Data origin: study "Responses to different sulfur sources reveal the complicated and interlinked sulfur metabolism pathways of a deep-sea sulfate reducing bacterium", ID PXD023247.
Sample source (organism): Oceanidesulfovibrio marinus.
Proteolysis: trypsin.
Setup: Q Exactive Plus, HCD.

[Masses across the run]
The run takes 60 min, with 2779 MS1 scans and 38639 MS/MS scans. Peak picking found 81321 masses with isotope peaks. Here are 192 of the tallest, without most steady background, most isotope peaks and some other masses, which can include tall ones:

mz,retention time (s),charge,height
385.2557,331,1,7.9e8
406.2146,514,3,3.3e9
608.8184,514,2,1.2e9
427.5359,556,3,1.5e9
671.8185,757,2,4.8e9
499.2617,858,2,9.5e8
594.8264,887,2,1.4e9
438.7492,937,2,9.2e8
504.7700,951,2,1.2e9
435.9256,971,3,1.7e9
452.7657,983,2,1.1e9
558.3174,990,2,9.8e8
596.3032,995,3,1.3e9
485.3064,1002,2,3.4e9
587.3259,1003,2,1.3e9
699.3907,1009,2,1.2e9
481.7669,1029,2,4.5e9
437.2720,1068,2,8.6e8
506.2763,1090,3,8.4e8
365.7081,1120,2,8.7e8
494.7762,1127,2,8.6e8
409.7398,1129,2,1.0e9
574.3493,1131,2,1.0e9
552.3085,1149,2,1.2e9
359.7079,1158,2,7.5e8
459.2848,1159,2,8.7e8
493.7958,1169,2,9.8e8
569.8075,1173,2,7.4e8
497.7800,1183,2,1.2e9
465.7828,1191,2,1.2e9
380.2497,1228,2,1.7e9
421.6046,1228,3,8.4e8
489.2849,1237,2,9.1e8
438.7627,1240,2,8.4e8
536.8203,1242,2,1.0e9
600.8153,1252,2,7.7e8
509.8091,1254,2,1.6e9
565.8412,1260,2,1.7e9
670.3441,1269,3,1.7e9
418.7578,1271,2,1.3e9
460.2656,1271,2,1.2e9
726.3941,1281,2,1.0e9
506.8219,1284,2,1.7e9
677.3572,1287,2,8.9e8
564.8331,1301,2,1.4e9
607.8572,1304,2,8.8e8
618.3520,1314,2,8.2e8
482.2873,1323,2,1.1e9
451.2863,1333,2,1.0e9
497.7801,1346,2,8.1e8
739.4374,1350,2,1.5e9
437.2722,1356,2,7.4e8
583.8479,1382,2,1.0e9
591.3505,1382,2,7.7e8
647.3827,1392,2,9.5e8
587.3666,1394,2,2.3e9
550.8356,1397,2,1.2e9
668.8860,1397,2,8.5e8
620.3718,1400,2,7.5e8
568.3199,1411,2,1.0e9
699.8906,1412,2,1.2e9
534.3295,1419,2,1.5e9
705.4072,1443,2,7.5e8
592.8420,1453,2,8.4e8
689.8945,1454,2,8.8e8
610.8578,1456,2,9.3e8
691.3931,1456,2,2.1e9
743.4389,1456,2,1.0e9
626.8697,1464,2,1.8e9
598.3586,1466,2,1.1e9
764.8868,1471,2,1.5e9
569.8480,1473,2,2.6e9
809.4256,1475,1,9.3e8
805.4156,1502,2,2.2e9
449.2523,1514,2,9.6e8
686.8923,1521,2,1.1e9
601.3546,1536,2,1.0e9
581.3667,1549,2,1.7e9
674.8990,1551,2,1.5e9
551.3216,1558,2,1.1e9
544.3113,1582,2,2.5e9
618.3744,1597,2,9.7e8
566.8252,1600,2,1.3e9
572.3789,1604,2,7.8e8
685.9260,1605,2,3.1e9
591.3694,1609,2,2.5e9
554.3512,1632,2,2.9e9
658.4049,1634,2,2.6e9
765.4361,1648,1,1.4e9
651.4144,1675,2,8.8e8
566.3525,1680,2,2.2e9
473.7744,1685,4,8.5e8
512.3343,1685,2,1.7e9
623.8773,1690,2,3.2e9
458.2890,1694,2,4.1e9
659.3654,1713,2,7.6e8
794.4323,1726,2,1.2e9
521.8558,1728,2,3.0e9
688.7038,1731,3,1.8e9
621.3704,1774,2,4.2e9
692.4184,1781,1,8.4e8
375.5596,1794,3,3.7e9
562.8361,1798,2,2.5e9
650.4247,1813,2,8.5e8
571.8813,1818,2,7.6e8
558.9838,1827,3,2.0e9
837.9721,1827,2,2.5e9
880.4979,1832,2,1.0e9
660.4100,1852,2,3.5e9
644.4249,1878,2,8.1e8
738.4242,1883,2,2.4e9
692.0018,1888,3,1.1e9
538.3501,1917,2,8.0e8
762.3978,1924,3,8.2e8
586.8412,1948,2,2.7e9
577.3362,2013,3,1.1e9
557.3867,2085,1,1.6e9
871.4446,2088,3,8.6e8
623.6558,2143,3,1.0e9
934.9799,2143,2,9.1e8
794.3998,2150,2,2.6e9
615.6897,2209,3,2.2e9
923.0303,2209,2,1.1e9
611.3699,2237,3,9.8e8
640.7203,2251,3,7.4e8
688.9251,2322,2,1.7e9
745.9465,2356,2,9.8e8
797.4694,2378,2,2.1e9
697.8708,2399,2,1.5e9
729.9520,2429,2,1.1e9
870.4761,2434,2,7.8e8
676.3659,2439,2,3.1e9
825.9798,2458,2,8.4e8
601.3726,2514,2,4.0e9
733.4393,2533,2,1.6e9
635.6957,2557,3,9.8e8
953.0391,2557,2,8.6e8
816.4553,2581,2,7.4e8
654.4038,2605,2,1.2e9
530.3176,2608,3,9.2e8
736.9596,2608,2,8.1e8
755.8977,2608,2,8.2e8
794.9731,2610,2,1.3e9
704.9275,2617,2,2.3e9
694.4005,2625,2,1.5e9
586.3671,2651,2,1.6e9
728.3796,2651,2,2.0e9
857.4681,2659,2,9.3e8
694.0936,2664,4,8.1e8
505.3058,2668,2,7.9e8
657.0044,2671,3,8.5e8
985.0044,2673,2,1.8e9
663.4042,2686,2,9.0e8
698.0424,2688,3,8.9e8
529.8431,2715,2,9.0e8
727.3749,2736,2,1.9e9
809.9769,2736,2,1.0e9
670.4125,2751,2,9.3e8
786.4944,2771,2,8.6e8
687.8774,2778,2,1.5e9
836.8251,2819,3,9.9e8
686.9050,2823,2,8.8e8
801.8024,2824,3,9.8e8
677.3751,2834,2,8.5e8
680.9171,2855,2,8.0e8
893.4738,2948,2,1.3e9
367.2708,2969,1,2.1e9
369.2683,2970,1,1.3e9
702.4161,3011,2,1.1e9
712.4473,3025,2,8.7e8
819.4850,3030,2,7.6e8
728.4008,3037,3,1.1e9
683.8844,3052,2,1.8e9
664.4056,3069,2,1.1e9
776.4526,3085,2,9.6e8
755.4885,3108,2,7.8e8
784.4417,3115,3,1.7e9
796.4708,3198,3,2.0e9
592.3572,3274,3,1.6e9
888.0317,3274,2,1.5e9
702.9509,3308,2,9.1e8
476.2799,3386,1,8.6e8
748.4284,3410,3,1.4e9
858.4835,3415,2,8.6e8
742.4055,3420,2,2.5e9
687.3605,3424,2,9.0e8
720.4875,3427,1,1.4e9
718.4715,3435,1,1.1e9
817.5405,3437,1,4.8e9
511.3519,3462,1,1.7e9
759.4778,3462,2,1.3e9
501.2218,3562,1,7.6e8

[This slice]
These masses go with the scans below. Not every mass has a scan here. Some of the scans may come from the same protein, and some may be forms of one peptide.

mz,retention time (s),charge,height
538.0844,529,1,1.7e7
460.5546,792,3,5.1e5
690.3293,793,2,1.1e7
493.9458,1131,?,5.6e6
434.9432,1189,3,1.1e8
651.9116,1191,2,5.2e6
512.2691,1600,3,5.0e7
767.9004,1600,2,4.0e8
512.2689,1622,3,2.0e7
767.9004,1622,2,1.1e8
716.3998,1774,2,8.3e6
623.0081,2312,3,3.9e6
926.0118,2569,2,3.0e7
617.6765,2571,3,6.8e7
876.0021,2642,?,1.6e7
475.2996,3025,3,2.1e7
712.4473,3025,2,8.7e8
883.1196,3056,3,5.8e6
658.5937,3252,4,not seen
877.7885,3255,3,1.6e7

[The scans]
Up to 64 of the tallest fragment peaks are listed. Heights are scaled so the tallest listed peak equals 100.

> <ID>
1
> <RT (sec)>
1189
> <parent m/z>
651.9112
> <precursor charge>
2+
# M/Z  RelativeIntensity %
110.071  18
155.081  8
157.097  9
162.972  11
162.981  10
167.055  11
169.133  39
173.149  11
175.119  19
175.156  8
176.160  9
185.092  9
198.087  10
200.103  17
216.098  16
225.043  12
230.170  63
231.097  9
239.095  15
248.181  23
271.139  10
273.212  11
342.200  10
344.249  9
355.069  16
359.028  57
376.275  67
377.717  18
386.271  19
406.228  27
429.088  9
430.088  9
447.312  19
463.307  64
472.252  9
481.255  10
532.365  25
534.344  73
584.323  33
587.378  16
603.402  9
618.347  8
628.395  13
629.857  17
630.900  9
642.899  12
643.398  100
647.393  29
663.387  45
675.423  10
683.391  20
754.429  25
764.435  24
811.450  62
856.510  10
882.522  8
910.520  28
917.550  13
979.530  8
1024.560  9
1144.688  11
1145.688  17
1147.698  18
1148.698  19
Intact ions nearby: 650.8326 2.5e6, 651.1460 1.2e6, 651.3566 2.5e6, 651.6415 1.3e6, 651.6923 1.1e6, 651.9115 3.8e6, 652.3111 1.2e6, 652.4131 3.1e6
Match: [TMT6plex]-RLEVEAK[TMT6plex] 0.90
Assigned peaks: whole tag at 230.17, LEV internal at 342.20, y1 at 376.28, b1 at 386.27, y2 at 447.31, b3 at 628.40, precursor-18^2 at 642.90, precursor-17^2 at 643.40, y4 at 675.42, b5 at 856.51, b6-17 at 910.52, y6 at 917.55

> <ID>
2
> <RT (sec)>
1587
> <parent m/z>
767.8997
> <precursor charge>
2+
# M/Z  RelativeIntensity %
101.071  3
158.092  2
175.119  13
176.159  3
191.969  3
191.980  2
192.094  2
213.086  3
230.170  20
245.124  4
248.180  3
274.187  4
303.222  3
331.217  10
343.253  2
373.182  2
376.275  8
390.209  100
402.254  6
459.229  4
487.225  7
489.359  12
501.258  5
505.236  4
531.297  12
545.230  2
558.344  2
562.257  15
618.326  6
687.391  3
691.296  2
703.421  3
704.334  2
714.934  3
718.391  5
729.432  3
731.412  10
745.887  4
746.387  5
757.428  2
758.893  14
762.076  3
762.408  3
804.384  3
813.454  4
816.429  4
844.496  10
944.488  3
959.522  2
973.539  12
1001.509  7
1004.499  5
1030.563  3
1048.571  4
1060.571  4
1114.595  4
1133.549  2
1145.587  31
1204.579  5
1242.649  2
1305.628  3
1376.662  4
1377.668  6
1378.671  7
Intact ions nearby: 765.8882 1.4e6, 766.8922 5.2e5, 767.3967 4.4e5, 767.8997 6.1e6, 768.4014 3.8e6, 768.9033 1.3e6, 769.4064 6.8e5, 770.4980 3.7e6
Match: [TMT6plex]-TAESLLEGN[Deamidated]GASR 0.99
Assigned peaks: y1-17 at 158.09, y1 at 175.12, whole tag at 230.17, y2-17 at 245.12, a1 at 303.22, b1 at 331.22, y4-17 at 373.18, y4 at 390.21, b2 at 402.25, y5-18 at 487.23, y5 at 505.24, b3 at 531.30, y6-17 at 545.23, y6 at 562.26, b4 at 618.33, y7 at 691.30, a5 at 703.42, b5 at 731.41, precursor-18^2 at 758.89, y8 at 804.38, b6 at 844.50, b7 at 973.54, y10 at 1004.50, b8 at 1030.56, y11 at 1133.55, b9 at 1145.59, y12 at 1204.58

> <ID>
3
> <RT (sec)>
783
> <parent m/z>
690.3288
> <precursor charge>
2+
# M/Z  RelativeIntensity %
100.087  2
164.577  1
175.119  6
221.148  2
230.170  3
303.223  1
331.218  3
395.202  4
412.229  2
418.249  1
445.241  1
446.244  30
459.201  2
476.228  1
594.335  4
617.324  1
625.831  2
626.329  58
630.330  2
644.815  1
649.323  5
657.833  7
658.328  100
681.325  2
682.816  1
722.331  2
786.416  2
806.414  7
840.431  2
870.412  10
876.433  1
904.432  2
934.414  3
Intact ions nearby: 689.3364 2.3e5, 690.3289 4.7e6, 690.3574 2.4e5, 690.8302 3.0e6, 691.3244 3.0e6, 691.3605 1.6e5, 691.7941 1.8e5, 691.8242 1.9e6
Match: [TMT6plex]-TDPDM[Oxidation]VPGM[Oxidation]R 0.95
Assigned peaks: y1 at 175.12, whole tag at 230.17, a1 at 303.22, b1 at 331.22, y4-64 at 412.23, a2 at 418.25, b2 at 446.24, y4-17 at 459.20, y4 at 476.23, a4 at 630.33, b4 at 658.33, precursor-18^2 at 681.33, y6 at 722.33, b6-64 at 840.43, y8-64 at 870.41, a6 at 876.43, b6 at 904.43, y8 at 934.41

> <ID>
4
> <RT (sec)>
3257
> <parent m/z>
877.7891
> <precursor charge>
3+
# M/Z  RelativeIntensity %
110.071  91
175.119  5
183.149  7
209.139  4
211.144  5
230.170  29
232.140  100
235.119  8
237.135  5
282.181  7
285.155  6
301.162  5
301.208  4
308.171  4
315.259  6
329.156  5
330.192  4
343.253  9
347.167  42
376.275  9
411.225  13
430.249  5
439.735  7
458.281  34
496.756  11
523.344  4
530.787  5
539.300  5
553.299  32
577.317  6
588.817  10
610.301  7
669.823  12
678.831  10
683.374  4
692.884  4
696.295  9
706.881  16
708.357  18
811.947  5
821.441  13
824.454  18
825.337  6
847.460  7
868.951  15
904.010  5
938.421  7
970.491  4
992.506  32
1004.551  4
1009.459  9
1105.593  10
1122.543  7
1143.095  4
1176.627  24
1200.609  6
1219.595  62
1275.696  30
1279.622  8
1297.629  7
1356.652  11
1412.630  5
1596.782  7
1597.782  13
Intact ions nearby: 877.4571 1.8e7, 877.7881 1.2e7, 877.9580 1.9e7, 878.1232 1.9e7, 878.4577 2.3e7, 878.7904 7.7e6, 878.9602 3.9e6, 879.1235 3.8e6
Match: [TMT6plex]-AEFMLGNIAVHPLALEAYDN[Deamidated]GR 0.99
Assigned peaks: H immonium at 110.07, y1 at 175.12, PL-28 internal at 183.15, VH-28 internal at 209.14, PL internal at 211.14, whole tag at 230.17, y2 at 232.14, HP internal at 235.12, VH internal at 237.14, PLA internal at 282.18, LGN internal at 285.16, b1 at 301.21, AVH internal at 308.17, y3-18 at 329.16, y3 at 347.17, b2 at 430.25, b3 at 577.32, y11^2 at 610.30, y12-18^2 at 669.82, y12^2 at 678.83, y6 at 696.30, b11^2 at 706.88, b4 at 708.36, b13^2 at 811.95, b5 at 821.44, y7 at 825.34, b15^2 at 904.01, y8 at 938.42, b7 at 992.51, y9 at 1009.46, b8 at 1105.59, y10 at 1122.54, b19^2 at 1143.10, b9 at 1176.63, b20^2 at 1200.61, y11 at 1219.60, b10 at 1275.70, y12 at 1356.65

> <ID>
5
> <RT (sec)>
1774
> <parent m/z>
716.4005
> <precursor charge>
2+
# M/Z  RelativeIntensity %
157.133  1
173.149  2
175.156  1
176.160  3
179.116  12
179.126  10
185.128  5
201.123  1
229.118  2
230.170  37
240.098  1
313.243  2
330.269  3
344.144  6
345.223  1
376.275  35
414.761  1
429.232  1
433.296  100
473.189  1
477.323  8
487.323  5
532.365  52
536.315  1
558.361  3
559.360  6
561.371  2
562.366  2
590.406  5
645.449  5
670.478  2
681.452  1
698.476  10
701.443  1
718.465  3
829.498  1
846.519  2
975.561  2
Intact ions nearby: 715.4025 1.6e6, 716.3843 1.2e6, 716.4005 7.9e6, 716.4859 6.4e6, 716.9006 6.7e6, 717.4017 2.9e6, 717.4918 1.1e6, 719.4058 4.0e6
Match: LDDLEQQLTK[TMT6plex] 0.99
Assigned peaks: a2 at 201.12, b2 at 229.12, whole tag at 230.17, b3 at 344.14, y1 at 376.28, y5-18^2 at 414.76, DDLE internal at 473.19, y2 at 477.32, y7-17^2 at 536.32, y3 at 590.41, y4-17 at 701.44, y4 at 718.47, y5-17 at 829.50, y5 at 846.52, y6 at 975.56

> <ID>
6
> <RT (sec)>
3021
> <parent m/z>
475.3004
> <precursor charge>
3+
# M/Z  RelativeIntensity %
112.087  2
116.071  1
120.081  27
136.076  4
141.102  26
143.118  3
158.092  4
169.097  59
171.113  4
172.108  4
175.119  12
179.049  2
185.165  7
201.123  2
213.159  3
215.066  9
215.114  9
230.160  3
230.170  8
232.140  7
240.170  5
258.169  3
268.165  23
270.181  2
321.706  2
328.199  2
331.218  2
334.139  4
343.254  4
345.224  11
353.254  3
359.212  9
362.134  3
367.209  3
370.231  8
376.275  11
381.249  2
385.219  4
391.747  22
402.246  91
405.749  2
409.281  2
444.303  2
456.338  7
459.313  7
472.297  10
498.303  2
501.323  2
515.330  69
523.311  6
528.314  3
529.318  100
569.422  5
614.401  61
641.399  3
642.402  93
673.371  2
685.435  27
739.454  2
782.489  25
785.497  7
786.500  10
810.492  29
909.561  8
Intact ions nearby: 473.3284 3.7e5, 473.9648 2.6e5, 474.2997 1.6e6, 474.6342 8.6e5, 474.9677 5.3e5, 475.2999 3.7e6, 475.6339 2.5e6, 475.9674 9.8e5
Match: [TMT6plex]-ELGIPAVIGIGR 0.99
Assigned peaks: R-17 immonium at 112.09, PA-28 internal at 141.10, LG-28 internal at 143.12, y1-17 at 158.09, PA internal at 169.10, LG internal at 171.11, y1 at 175.12, VI-28 internal at 185.17, VI internal at 213.16, y2-17 at 215.11, whole tag at 230.17, y2 at 232.14, y5^2 at 258.17, GIP internal at 268.17, VIG internal at 270.18, y3-17 at 328.20, a1 at 331.22, y3 at 345.22, b1 at 359.21, LGIP internal at 381.25, y4-17 at 385.22, y8^2 at 391.75, y4 at 402.25, a2 at 444.30, b2 at 472.30, y5-17 at 498.30, a3 at 501.32, y5 at 515.33, b3 at 529.32, y6 at 614.40, b4 at 642.40, y7 at 685.44, b5 at 739.45, y8 at 782.49, b6 at 810.49, b7 at 909.56

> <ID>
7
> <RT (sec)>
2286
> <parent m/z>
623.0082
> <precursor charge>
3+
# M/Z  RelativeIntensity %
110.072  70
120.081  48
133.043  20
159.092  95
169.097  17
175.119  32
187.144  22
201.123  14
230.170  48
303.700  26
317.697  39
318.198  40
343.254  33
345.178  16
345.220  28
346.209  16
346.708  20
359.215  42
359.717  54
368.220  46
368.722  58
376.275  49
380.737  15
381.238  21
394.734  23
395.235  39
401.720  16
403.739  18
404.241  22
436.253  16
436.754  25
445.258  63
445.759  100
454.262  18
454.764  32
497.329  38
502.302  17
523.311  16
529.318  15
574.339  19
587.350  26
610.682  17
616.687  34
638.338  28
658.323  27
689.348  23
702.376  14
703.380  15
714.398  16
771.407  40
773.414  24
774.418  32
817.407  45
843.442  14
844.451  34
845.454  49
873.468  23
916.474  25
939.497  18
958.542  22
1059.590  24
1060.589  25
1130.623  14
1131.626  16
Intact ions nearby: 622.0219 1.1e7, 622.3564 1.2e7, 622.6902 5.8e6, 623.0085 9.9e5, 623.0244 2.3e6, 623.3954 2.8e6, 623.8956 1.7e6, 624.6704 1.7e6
Match: [TMT6plex]-EQMAAGVVTLDM[Oxidation]K[TMT6plex] 0.90
Assigned peaks: whole tag at 230.17, b1 at 359.22, y1 at 376.28, y2 at 523.31, y3-64 at 574.34, y3 at 638.34, b4 at 689.35, b6 at 817.41, b7 at 916.47
Looks chimeric with: [TMT6plex]-LPGHTATLAADLEAVR (3+, m/z 622.02): y1 at 175.12, b3 at 497.33, y5 at 587.35, y6 at 702.38, y7 at 773.41, y8 at 844.45

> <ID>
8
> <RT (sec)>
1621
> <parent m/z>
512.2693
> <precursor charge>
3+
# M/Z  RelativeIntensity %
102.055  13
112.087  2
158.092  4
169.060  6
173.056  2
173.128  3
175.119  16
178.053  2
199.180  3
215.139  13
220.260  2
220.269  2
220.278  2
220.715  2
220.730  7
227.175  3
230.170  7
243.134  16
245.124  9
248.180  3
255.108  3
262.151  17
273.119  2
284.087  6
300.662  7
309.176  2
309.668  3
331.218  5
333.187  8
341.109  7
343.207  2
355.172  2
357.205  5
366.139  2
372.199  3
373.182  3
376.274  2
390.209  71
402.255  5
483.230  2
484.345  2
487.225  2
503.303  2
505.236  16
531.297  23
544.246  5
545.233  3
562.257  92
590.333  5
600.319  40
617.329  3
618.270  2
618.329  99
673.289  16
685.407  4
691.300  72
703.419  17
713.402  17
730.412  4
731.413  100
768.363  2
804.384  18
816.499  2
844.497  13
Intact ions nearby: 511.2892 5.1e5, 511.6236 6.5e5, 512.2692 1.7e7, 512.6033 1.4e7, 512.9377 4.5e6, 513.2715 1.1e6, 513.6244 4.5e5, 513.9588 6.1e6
The same neutral mass as scan 2, at another charge. Shared peaks include that scan's b5, b6, y1, y4, y5, y6, y7 and y8.
Match: [TMT6plex]-TAESLLEGN[Deamidated]GASR 0.99
Assigned peaks: E immonium at 102.06, R-17 immonium at 112.09, y1-17 at 158.09, GN[Deamidated] internal at 173.06, y1 at 175.12, LL-28 internal at 199.18, LE-28 internal at 215.14, LL internal at 227.18, whole tag at 230.17, LE internal at 243.13, y2-17 at 245.12, y2 at 262.15, y6-17^2 at 273.12, b1 at 331.22, y3 at 333.19, y4-18 at 372.20, y4-17 at 373.18, y4 at 390.21, b2 at 402.26, y5-18 at 487.23, a3 at 503.30, y5 at 505.24, b3 at 531.30, y6-18 at 544.25, y6-17 at 545.23, y6 at 562.26, a4 at 590.33, b4-18 at 600.32, b4 at 618.33, y7-18 at 673.29, y7 at 691.30, a5 at 703.42, b5-18 at 713.40, b5 at 731.41, y8 at 804.38, a6 at 816.50, b6 at 844.50

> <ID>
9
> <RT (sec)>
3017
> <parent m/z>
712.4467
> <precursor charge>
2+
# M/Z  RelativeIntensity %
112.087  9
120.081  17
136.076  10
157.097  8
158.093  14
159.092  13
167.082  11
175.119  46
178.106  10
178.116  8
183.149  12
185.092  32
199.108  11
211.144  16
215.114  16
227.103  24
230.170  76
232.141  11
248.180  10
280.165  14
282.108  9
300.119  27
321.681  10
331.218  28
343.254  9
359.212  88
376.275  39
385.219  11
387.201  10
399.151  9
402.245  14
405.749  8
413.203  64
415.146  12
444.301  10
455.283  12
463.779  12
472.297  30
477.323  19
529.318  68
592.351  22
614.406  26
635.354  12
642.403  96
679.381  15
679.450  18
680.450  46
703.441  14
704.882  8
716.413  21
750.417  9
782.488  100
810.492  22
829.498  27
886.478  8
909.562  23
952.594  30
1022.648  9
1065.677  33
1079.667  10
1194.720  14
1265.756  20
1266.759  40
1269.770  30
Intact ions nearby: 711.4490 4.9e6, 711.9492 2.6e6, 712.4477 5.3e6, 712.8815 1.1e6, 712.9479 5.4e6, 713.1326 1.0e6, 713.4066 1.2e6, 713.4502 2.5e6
The same neutral mass as scan 6, at another charge and at about the same time. The peaks in common include scan 6's b3, b4, b6, b7, y1, y2, y4 and y8.
Match: [TMT6plex]-ELGIPAVIGIGR 0.99
Assigned peaks: R-17 immonium at 112.09, y1-17 at 158.09, y1 at 175.12, IP-28 internal at 183.15, IP internal at 211.14, y2-17 at 215.11, whole tag at 230.17, y2 at 232.14, a1 at 331.22, b1 at 359.21, y4-17 at 385.22, y4 at 402.25, a2 at 444.30, b2 at 472.30, b3 at 529.32, a4 at 614.41, b4 at 642.40, precursor-18^2 at 703.44, y8 at 782.49, b6 at 810.49, b7 at 909.56, y10 at 952.59, b8 at 1022.65, y11 at 1065.68, b9 at 1079.67

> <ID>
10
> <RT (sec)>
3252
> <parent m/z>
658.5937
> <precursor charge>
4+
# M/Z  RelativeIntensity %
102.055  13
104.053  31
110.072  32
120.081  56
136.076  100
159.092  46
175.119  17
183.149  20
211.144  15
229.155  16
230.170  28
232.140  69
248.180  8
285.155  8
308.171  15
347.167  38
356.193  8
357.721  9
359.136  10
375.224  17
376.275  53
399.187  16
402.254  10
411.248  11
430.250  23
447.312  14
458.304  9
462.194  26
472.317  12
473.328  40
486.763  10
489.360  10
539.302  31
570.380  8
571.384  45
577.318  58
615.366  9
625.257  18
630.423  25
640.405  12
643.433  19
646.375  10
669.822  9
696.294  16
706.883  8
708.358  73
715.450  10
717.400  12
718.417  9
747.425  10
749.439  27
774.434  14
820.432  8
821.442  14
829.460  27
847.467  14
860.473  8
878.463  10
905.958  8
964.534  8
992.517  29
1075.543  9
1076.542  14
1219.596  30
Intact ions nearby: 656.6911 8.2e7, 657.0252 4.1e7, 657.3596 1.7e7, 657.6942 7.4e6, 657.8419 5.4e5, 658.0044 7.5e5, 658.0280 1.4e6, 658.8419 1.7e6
The same neutral mass as scan 4, in a different charge state and at about the same time. Recurring here: scan 4's b4, b5, b11^2, y1, y2, y3, y6 and y11.
Match: [TMT6plex]-AEFMLGNIAVHPLALEAYDN[Deamidated]GR 0.99
Assigned peaks: E immonium at 102.06, M immonium at 104.05, H immonium at 110.07, F immonium at 120.08, Y immonium at 136.08, y1 at 175.12, PL-28 internal at 183.15, PL internal at 211.14, whole tag at 230.17, y2 at 232.14, LGN internal at 285.16, AVH internal at 308.17, y3 at 347.17, GNIA internal at 356.19, a2 at 402.25, b2 at 430.25, y4 at 462.19, b3 at 577.32, y5 at 625.26, y12-18^2 at 669.82, y6 at 696.29, b11^2 at 706.88, b4 at 708.36, y15^2 at 820.43, b5 at 821.44, b14^2 at 847.47, b6 at 878.46, y17^2 at 905.96, y11 at 1219.60

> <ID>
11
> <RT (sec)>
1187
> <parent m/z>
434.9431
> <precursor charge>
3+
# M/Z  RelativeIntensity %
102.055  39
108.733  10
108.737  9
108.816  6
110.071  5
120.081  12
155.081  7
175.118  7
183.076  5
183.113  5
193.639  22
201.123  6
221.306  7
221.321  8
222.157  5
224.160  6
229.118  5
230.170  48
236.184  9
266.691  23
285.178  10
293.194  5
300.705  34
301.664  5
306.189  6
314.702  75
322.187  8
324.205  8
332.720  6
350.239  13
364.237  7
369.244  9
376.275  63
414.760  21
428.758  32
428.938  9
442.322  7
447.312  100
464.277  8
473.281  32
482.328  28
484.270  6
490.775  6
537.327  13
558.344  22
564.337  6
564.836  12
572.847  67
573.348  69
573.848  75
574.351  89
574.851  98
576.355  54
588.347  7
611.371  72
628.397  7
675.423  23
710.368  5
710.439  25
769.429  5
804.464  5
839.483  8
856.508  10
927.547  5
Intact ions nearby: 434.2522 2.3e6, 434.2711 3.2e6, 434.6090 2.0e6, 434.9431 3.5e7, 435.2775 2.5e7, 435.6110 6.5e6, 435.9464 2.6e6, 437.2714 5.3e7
Same neutral mass as scan 1, at another charge and at about the same time. Shared peaks include scan 1's b3, b5, y1, y2 and y4.
Match: [TMT6plex]-RLEVEAK[TMT6plex] 0.99
Assigned peaks: E immonium at 102.06, b1^2 at 193.64, EV-28 internal at 201.12, y2^2 at 224.16, EV internal at 229.12, whole tag at 230.17, b3-17^2 at 306.19, b3^2 at 314.70, b4^2 at 364.24, y1 at 376.28, b5^2 at 428.76, precursor-18^3 at 428.94, y2 at 447.31, b6^2 at 464.28, b2-17 at 482.33, y3-18 at 558.34, y3 at 576.36, b3-17 at 611.37, b3 at 628.40, y4 at 675.42, b4-17 at 710.44, y5 at 804.46, b5-17 at 839.48, b5 at 856.51, b6 at 927.55

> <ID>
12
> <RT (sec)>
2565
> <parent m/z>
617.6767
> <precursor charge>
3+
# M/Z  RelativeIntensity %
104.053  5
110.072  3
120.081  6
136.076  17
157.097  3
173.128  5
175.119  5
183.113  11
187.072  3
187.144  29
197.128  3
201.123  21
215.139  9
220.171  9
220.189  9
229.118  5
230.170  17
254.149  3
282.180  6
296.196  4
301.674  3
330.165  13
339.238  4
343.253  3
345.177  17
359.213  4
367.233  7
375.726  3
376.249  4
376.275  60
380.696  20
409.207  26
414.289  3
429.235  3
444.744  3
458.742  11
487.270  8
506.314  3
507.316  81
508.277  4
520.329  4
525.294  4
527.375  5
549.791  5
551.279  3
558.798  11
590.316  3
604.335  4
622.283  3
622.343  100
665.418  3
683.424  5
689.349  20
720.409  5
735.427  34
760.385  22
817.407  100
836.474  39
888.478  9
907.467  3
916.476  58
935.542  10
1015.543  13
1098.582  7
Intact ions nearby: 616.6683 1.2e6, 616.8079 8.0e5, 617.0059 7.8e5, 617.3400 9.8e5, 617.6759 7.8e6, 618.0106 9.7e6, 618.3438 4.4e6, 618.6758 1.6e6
Against scan 7, this peptide measures about 15.99 Da lighter. Shared peaks include that scan's b1, b4, b6, b7 and y1. Shifted by that mass: that scan's y2 to 507.32, y3 to 622.34.
Match: [TMT6plex]-EQMAAGVVTLDMK[TMT6plex] 0.99
Assigned peaks: M immonium at 104.05, GV internal at 157.10, VT-28 internal at 173.13, VT-18 internal at 183.11, TL-28 internal at 187.14, TL-18 internal at 197.13, VT internal at 201.12, TL internal at 215.14, LD internal at 229.12, whole tag at 230.17, TLD internal at 330.17, b1 at 359.21, y1 at 376.28, VTLD internal at 429.24, b2 at 487.27, y2 at 507.32, a3 at 590.32, y3-18 at 604.34, y3 at 622.34, b4 at 689.35, y4 at 735.43, b5 at 760.39, b6 at 817.41, y5 at 836.47, a7 at 888.48, b7 at 916.48, y6 at 935.54, b8 at 1015.54, b9-18 at 1098.58

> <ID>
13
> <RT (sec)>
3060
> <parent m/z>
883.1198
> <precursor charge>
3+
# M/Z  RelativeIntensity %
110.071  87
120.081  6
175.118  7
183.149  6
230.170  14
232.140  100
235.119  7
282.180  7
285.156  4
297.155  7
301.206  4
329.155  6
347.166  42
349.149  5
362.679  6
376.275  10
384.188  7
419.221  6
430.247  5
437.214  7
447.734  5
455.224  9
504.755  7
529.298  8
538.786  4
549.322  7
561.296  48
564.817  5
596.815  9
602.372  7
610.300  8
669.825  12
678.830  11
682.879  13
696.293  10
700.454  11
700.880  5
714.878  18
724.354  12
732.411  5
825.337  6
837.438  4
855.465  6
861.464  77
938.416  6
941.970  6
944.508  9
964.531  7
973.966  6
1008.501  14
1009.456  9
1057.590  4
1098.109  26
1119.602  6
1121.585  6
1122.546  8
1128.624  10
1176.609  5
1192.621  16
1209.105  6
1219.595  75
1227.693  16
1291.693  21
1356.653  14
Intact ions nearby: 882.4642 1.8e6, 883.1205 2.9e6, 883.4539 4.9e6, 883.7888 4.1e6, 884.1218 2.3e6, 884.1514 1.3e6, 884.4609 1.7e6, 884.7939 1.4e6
Compared with scan 10, this peptide measures about 15.99 Da heavier. The peaks in common include that scan's b2, y1, y2, y3, y6 and y11. Moved by the same mass, divided by the ion's charge: scan 10's b4 to 724.35, b5 to 837.44, b11^2 to 714.88, b14^2 to 855.47.
Match: [TMT6plex]-AEFM[Oxidation]LGNIAVHPLALEAYDN[Deamidated]GR 0.99
Assigned peaks: H immonium at 110.07, F immonium at 120.08, y1 at 175.12, whole tag at 230.17, y2 at 232.14, HP internal at 235.12, PLA internal at 282.18, LGN internal at 285.16, b1 at 301.21, y3-18 at 329.16, y3 at 347.17, b2 at 430.25, a3 at 549.32, y11^2 at 610.30, y12-18^2 at 669.83, y12^2 at 678.83, y6 at 696.29, b11^2 at 714.88, b4 at 724.35, y7 at 825.34, b5 at 837.44, b14^2 at 855.47, y8 at 938.42, b7-64 at 944.51, b7 at 1008.50, y9 at 1009.46, b8-64 at 1057.59, b8 at 1121.59, y10 at 1122.55, b9-64 at 1128.62, b9 at 1192.62, y11 at 1219.60, b10-64 at 1227.69, b10 at 1291.69, y12 at 1356.65

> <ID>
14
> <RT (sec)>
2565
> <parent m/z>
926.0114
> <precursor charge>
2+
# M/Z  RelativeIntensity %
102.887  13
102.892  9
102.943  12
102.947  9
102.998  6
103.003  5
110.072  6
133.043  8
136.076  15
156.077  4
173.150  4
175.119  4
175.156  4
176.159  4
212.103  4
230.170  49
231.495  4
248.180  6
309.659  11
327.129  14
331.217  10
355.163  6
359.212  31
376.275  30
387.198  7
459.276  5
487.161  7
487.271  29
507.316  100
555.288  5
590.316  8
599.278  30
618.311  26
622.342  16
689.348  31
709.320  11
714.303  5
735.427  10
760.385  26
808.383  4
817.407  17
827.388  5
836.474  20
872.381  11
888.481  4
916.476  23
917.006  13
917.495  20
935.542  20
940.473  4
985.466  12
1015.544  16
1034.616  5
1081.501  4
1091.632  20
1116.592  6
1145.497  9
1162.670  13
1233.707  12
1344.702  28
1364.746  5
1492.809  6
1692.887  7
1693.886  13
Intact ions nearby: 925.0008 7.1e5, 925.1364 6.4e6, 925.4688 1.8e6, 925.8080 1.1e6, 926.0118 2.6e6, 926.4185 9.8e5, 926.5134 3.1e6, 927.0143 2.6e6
The same neutral mass as scan 12, at another charge and at about the same time. Recurring here: that scan's b7, b8, y1, y2, y3, y4, y5 and y6.
Match: [TMT6plex]-EQMAAGVVTLDMK[TMT6plex] 0.99
Assigned peaks: whole tag at 230.17, a1 at 331.22, b1 at 359.21, y1 at 376.28, a2 at 459.28, b2 at 487.27, y2 at 507.32, a3 at 590.32, b3 at 618.31, y3 at 622.34, b4 at 689.35, y4 at 735.43, b5 at 760.39, b6 at 817.41, y5 at 836.47, a7 at 888.48, b7 at 916.48, precursor-18^2 at 917.01, precursor-17^2 at 917.50, y6 at 935.54, b8 at 1015.54, y7 at 1034.62, y8 at 1091.63, b9 at 1116.59, y9 at 1162.67, y10 at 1233.71, b11 at 1344.70, y11 at 1364.75, y12 at 1492.81

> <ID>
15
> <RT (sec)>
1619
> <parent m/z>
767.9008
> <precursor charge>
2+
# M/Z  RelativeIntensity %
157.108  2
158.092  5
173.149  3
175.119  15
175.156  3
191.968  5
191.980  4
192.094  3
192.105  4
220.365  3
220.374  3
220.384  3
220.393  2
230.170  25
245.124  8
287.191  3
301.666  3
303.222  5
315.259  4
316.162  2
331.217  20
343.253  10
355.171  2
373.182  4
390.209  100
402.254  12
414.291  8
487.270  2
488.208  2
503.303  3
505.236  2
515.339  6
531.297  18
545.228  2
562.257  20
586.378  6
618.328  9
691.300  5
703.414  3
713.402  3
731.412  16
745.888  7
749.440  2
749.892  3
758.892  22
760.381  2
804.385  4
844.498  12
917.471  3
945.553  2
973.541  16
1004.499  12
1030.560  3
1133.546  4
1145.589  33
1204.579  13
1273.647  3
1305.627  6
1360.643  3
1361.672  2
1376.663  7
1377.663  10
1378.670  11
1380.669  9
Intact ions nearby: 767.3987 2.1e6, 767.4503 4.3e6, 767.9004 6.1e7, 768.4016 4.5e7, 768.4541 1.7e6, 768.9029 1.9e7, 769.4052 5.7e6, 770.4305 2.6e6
The same neutral mass as scan 8, in a different charge state and at about the same time. Recurring here: scan 8's b5, b6, y1, y4, y5, y6, y7 and y8.
Match: [TMT6plex]-TAESLLEGN[Deamidated]GASR 0.99
Assigned peaks: y1-18 at 157.11, y1-17 at 158.09, y1 at 175.12, whole tag at 230.17, y2-17 at 245.12, a1 at 303.22, y3-17 at 316.16, b1 at 331.22, y4-17 at 373.18, y4 at 390.21, b2 at 402.25, y5-17 at 488.21, a3 at 503.30, y5 at 505.24, b3 at 531.30, y6-17 at 545.23, y6 at 562.26, b4 at 618.33, y7 at 691.30, a5 at 703.41, b5-18 at 713.40, b5 at 731.41, precursor-18^2 at 758.89, y8 at 804.39, b6 at 844.50, y9 at 917.47, b7 at 973.54, y10 at 1004.50, b8 at 1030.56, y11 at 1133.55, b9 at 1145.59, y12 at 1204.58, b11 at 1273.65

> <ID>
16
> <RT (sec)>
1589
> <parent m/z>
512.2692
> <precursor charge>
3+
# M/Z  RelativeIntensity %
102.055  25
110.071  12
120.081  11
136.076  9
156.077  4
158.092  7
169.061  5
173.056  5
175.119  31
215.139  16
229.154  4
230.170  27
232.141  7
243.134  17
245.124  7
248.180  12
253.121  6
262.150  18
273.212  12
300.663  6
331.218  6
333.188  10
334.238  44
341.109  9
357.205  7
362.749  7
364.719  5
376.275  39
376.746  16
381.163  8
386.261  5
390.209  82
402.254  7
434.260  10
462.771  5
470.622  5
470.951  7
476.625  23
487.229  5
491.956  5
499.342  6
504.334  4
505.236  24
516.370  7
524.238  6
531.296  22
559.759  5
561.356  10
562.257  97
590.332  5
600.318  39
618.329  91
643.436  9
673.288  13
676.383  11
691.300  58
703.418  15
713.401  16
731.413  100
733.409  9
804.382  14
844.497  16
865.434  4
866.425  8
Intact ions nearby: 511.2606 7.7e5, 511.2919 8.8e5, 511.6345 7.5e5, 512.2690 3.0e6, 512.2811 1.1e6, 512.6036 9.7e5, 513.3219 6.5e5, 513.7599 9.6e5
The same precursor as scan 8. Shared peaks include that scan's y1, y2, y3, y4, y5, y6, y7 and y8.
Match: [TMT6plex]-TAESLLEGN[Deamidated]GASR 0.99
Assigned peaks: E immonium at 102.06, y1-17 at 158.09, GN[Deamidated] internal at 173.06, y1 at 175.12, LE-28 internal at 215.14, whole tag at 230.17, LE internal at 243.13, y2-17 at 245.12, y5^2 at 253.12, y2 at 262.15, b1 at 331.22, y3 at 333.19, y4 at 390.21, b2 at 402.25, y5-18 at 487.23, y5 at 505.24, b3 at 531.30, y6 at 562.26, a4 at 590.33, b4-18 at 600.32, b4 at 618.33, y7-18 at 673.29, y7 at 691.30, a5 at 703.42, b5-18 at 713.40, b5 at 731.41, y8 at 804.38, b6 at 844.50

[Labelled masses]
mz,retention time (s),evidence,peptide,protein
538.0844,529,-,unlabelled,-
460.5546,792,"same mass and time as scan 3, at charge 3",[TMT6plex]-TDPDM[Oxidation]VPGM[Oxidation]R,Phosphoenolpyruvate synthase (A0A6P1ZK04)
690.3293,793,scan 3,[TMT6plex]-TDPDM[Oxidation]VPGM[Oxidation]R,Phosphoenolpyruvate synthase (A0A6P1ZK04)
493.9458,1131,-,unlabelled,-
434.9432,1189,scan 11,[TMT6plex]-RLEVEAK[TMT6plex],Phosphoenolpyruvate synthase (A0A6P1ZK04)
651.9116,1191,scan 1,[TMT6plex]-RLEVEAK[TMT6plex],Phosphoenolpyruvate synthase (A0A6P1ZK04)
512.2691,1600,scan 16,[TMT6plex]-TAESLLEGN[Deamidated]GASR,Phosphoenolpyruvate synthase (A0A6P1ZK04)
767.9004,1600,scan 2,[TMT6plex]-TAESLLEGN[Deamidated]GASR,Phosphoenolpyruvate synthase (A0A6P1ZK04)
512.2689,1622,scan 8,[TMT6plex]-TAESLLEGN[Deamidated]GASR,Phosphoenolpyruvate synthase (A0A6P1ZK04)
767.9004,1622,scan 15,[TMT6plex]-TAESLLEGN[Deamidated]GASR,Phosphoenolpyruvate synthase (A0A6P1ZK04)
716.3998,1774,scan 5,LDDLEQQLTK[TMT6plex],Phosphoenolpyruvate synthase (A0A6P1ZK04)
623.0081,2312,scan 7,[TMT6plex]-EQMAAGVVTLDM[Oxidation]K[TMT6plex],Phosphoenolpyruvate synthase (A0A6P1ZK04)
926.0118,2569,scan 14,[TMT6plex]-EQMAAGVVTLDMK[TMT6plex],Phosphoenolpyruvate synthase (A0A6P1ZK04)
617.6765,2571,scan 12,[TMT6plex]-EQMAAGVVTLDMK[TMT6plex],Phosphoenolpyruvate synthase (A0A6P1ZK04)
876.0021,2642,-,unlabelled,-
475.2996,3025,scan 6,[TMT6plex]-ELGIPAVIGIGR,Phosphoenolpyruvate synthase (A0A6P1ZK04)
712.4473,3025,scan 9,[TMT6plex]-ELGIPAVIGIGR,Phosphoenolpyruvate synthase (A0A6P1ZK04)
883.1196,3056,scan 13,[TMT6plex]-AEFM[Oxidation]LGNIAVHPLALEAYDN[Deamidated]GR,Phosphoenolpyruvate synthase (A0A6P1ZK04)
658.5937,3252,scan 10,[TMT6plex]-AEFMLGNIAVHPLALEAYDN[Deamidated]GR,Phosphoenolpyruvate synthase (A0A6P1ZK04)
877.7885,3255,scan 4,[TMT6plex]-AEFMLGNIAVHPLALEAYDN[Deamidated]GR,Phosphoenolpyruvate synthase (A0A6P1ZK04)

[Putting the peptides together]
- Scans 1, 2, 3, 4, 5, 6, 7, 8, 9, 10, 11, 12, 13, 14, 15 and 16: 7 peptides of Phosphoenolpyruvate synthase (DQK91_06945, A0A6P1ZK04). These scans cover residues 461-467, 471-483, 513-522, 544-555, 631-652, 661-670 and 674-686 of its 1201 residues.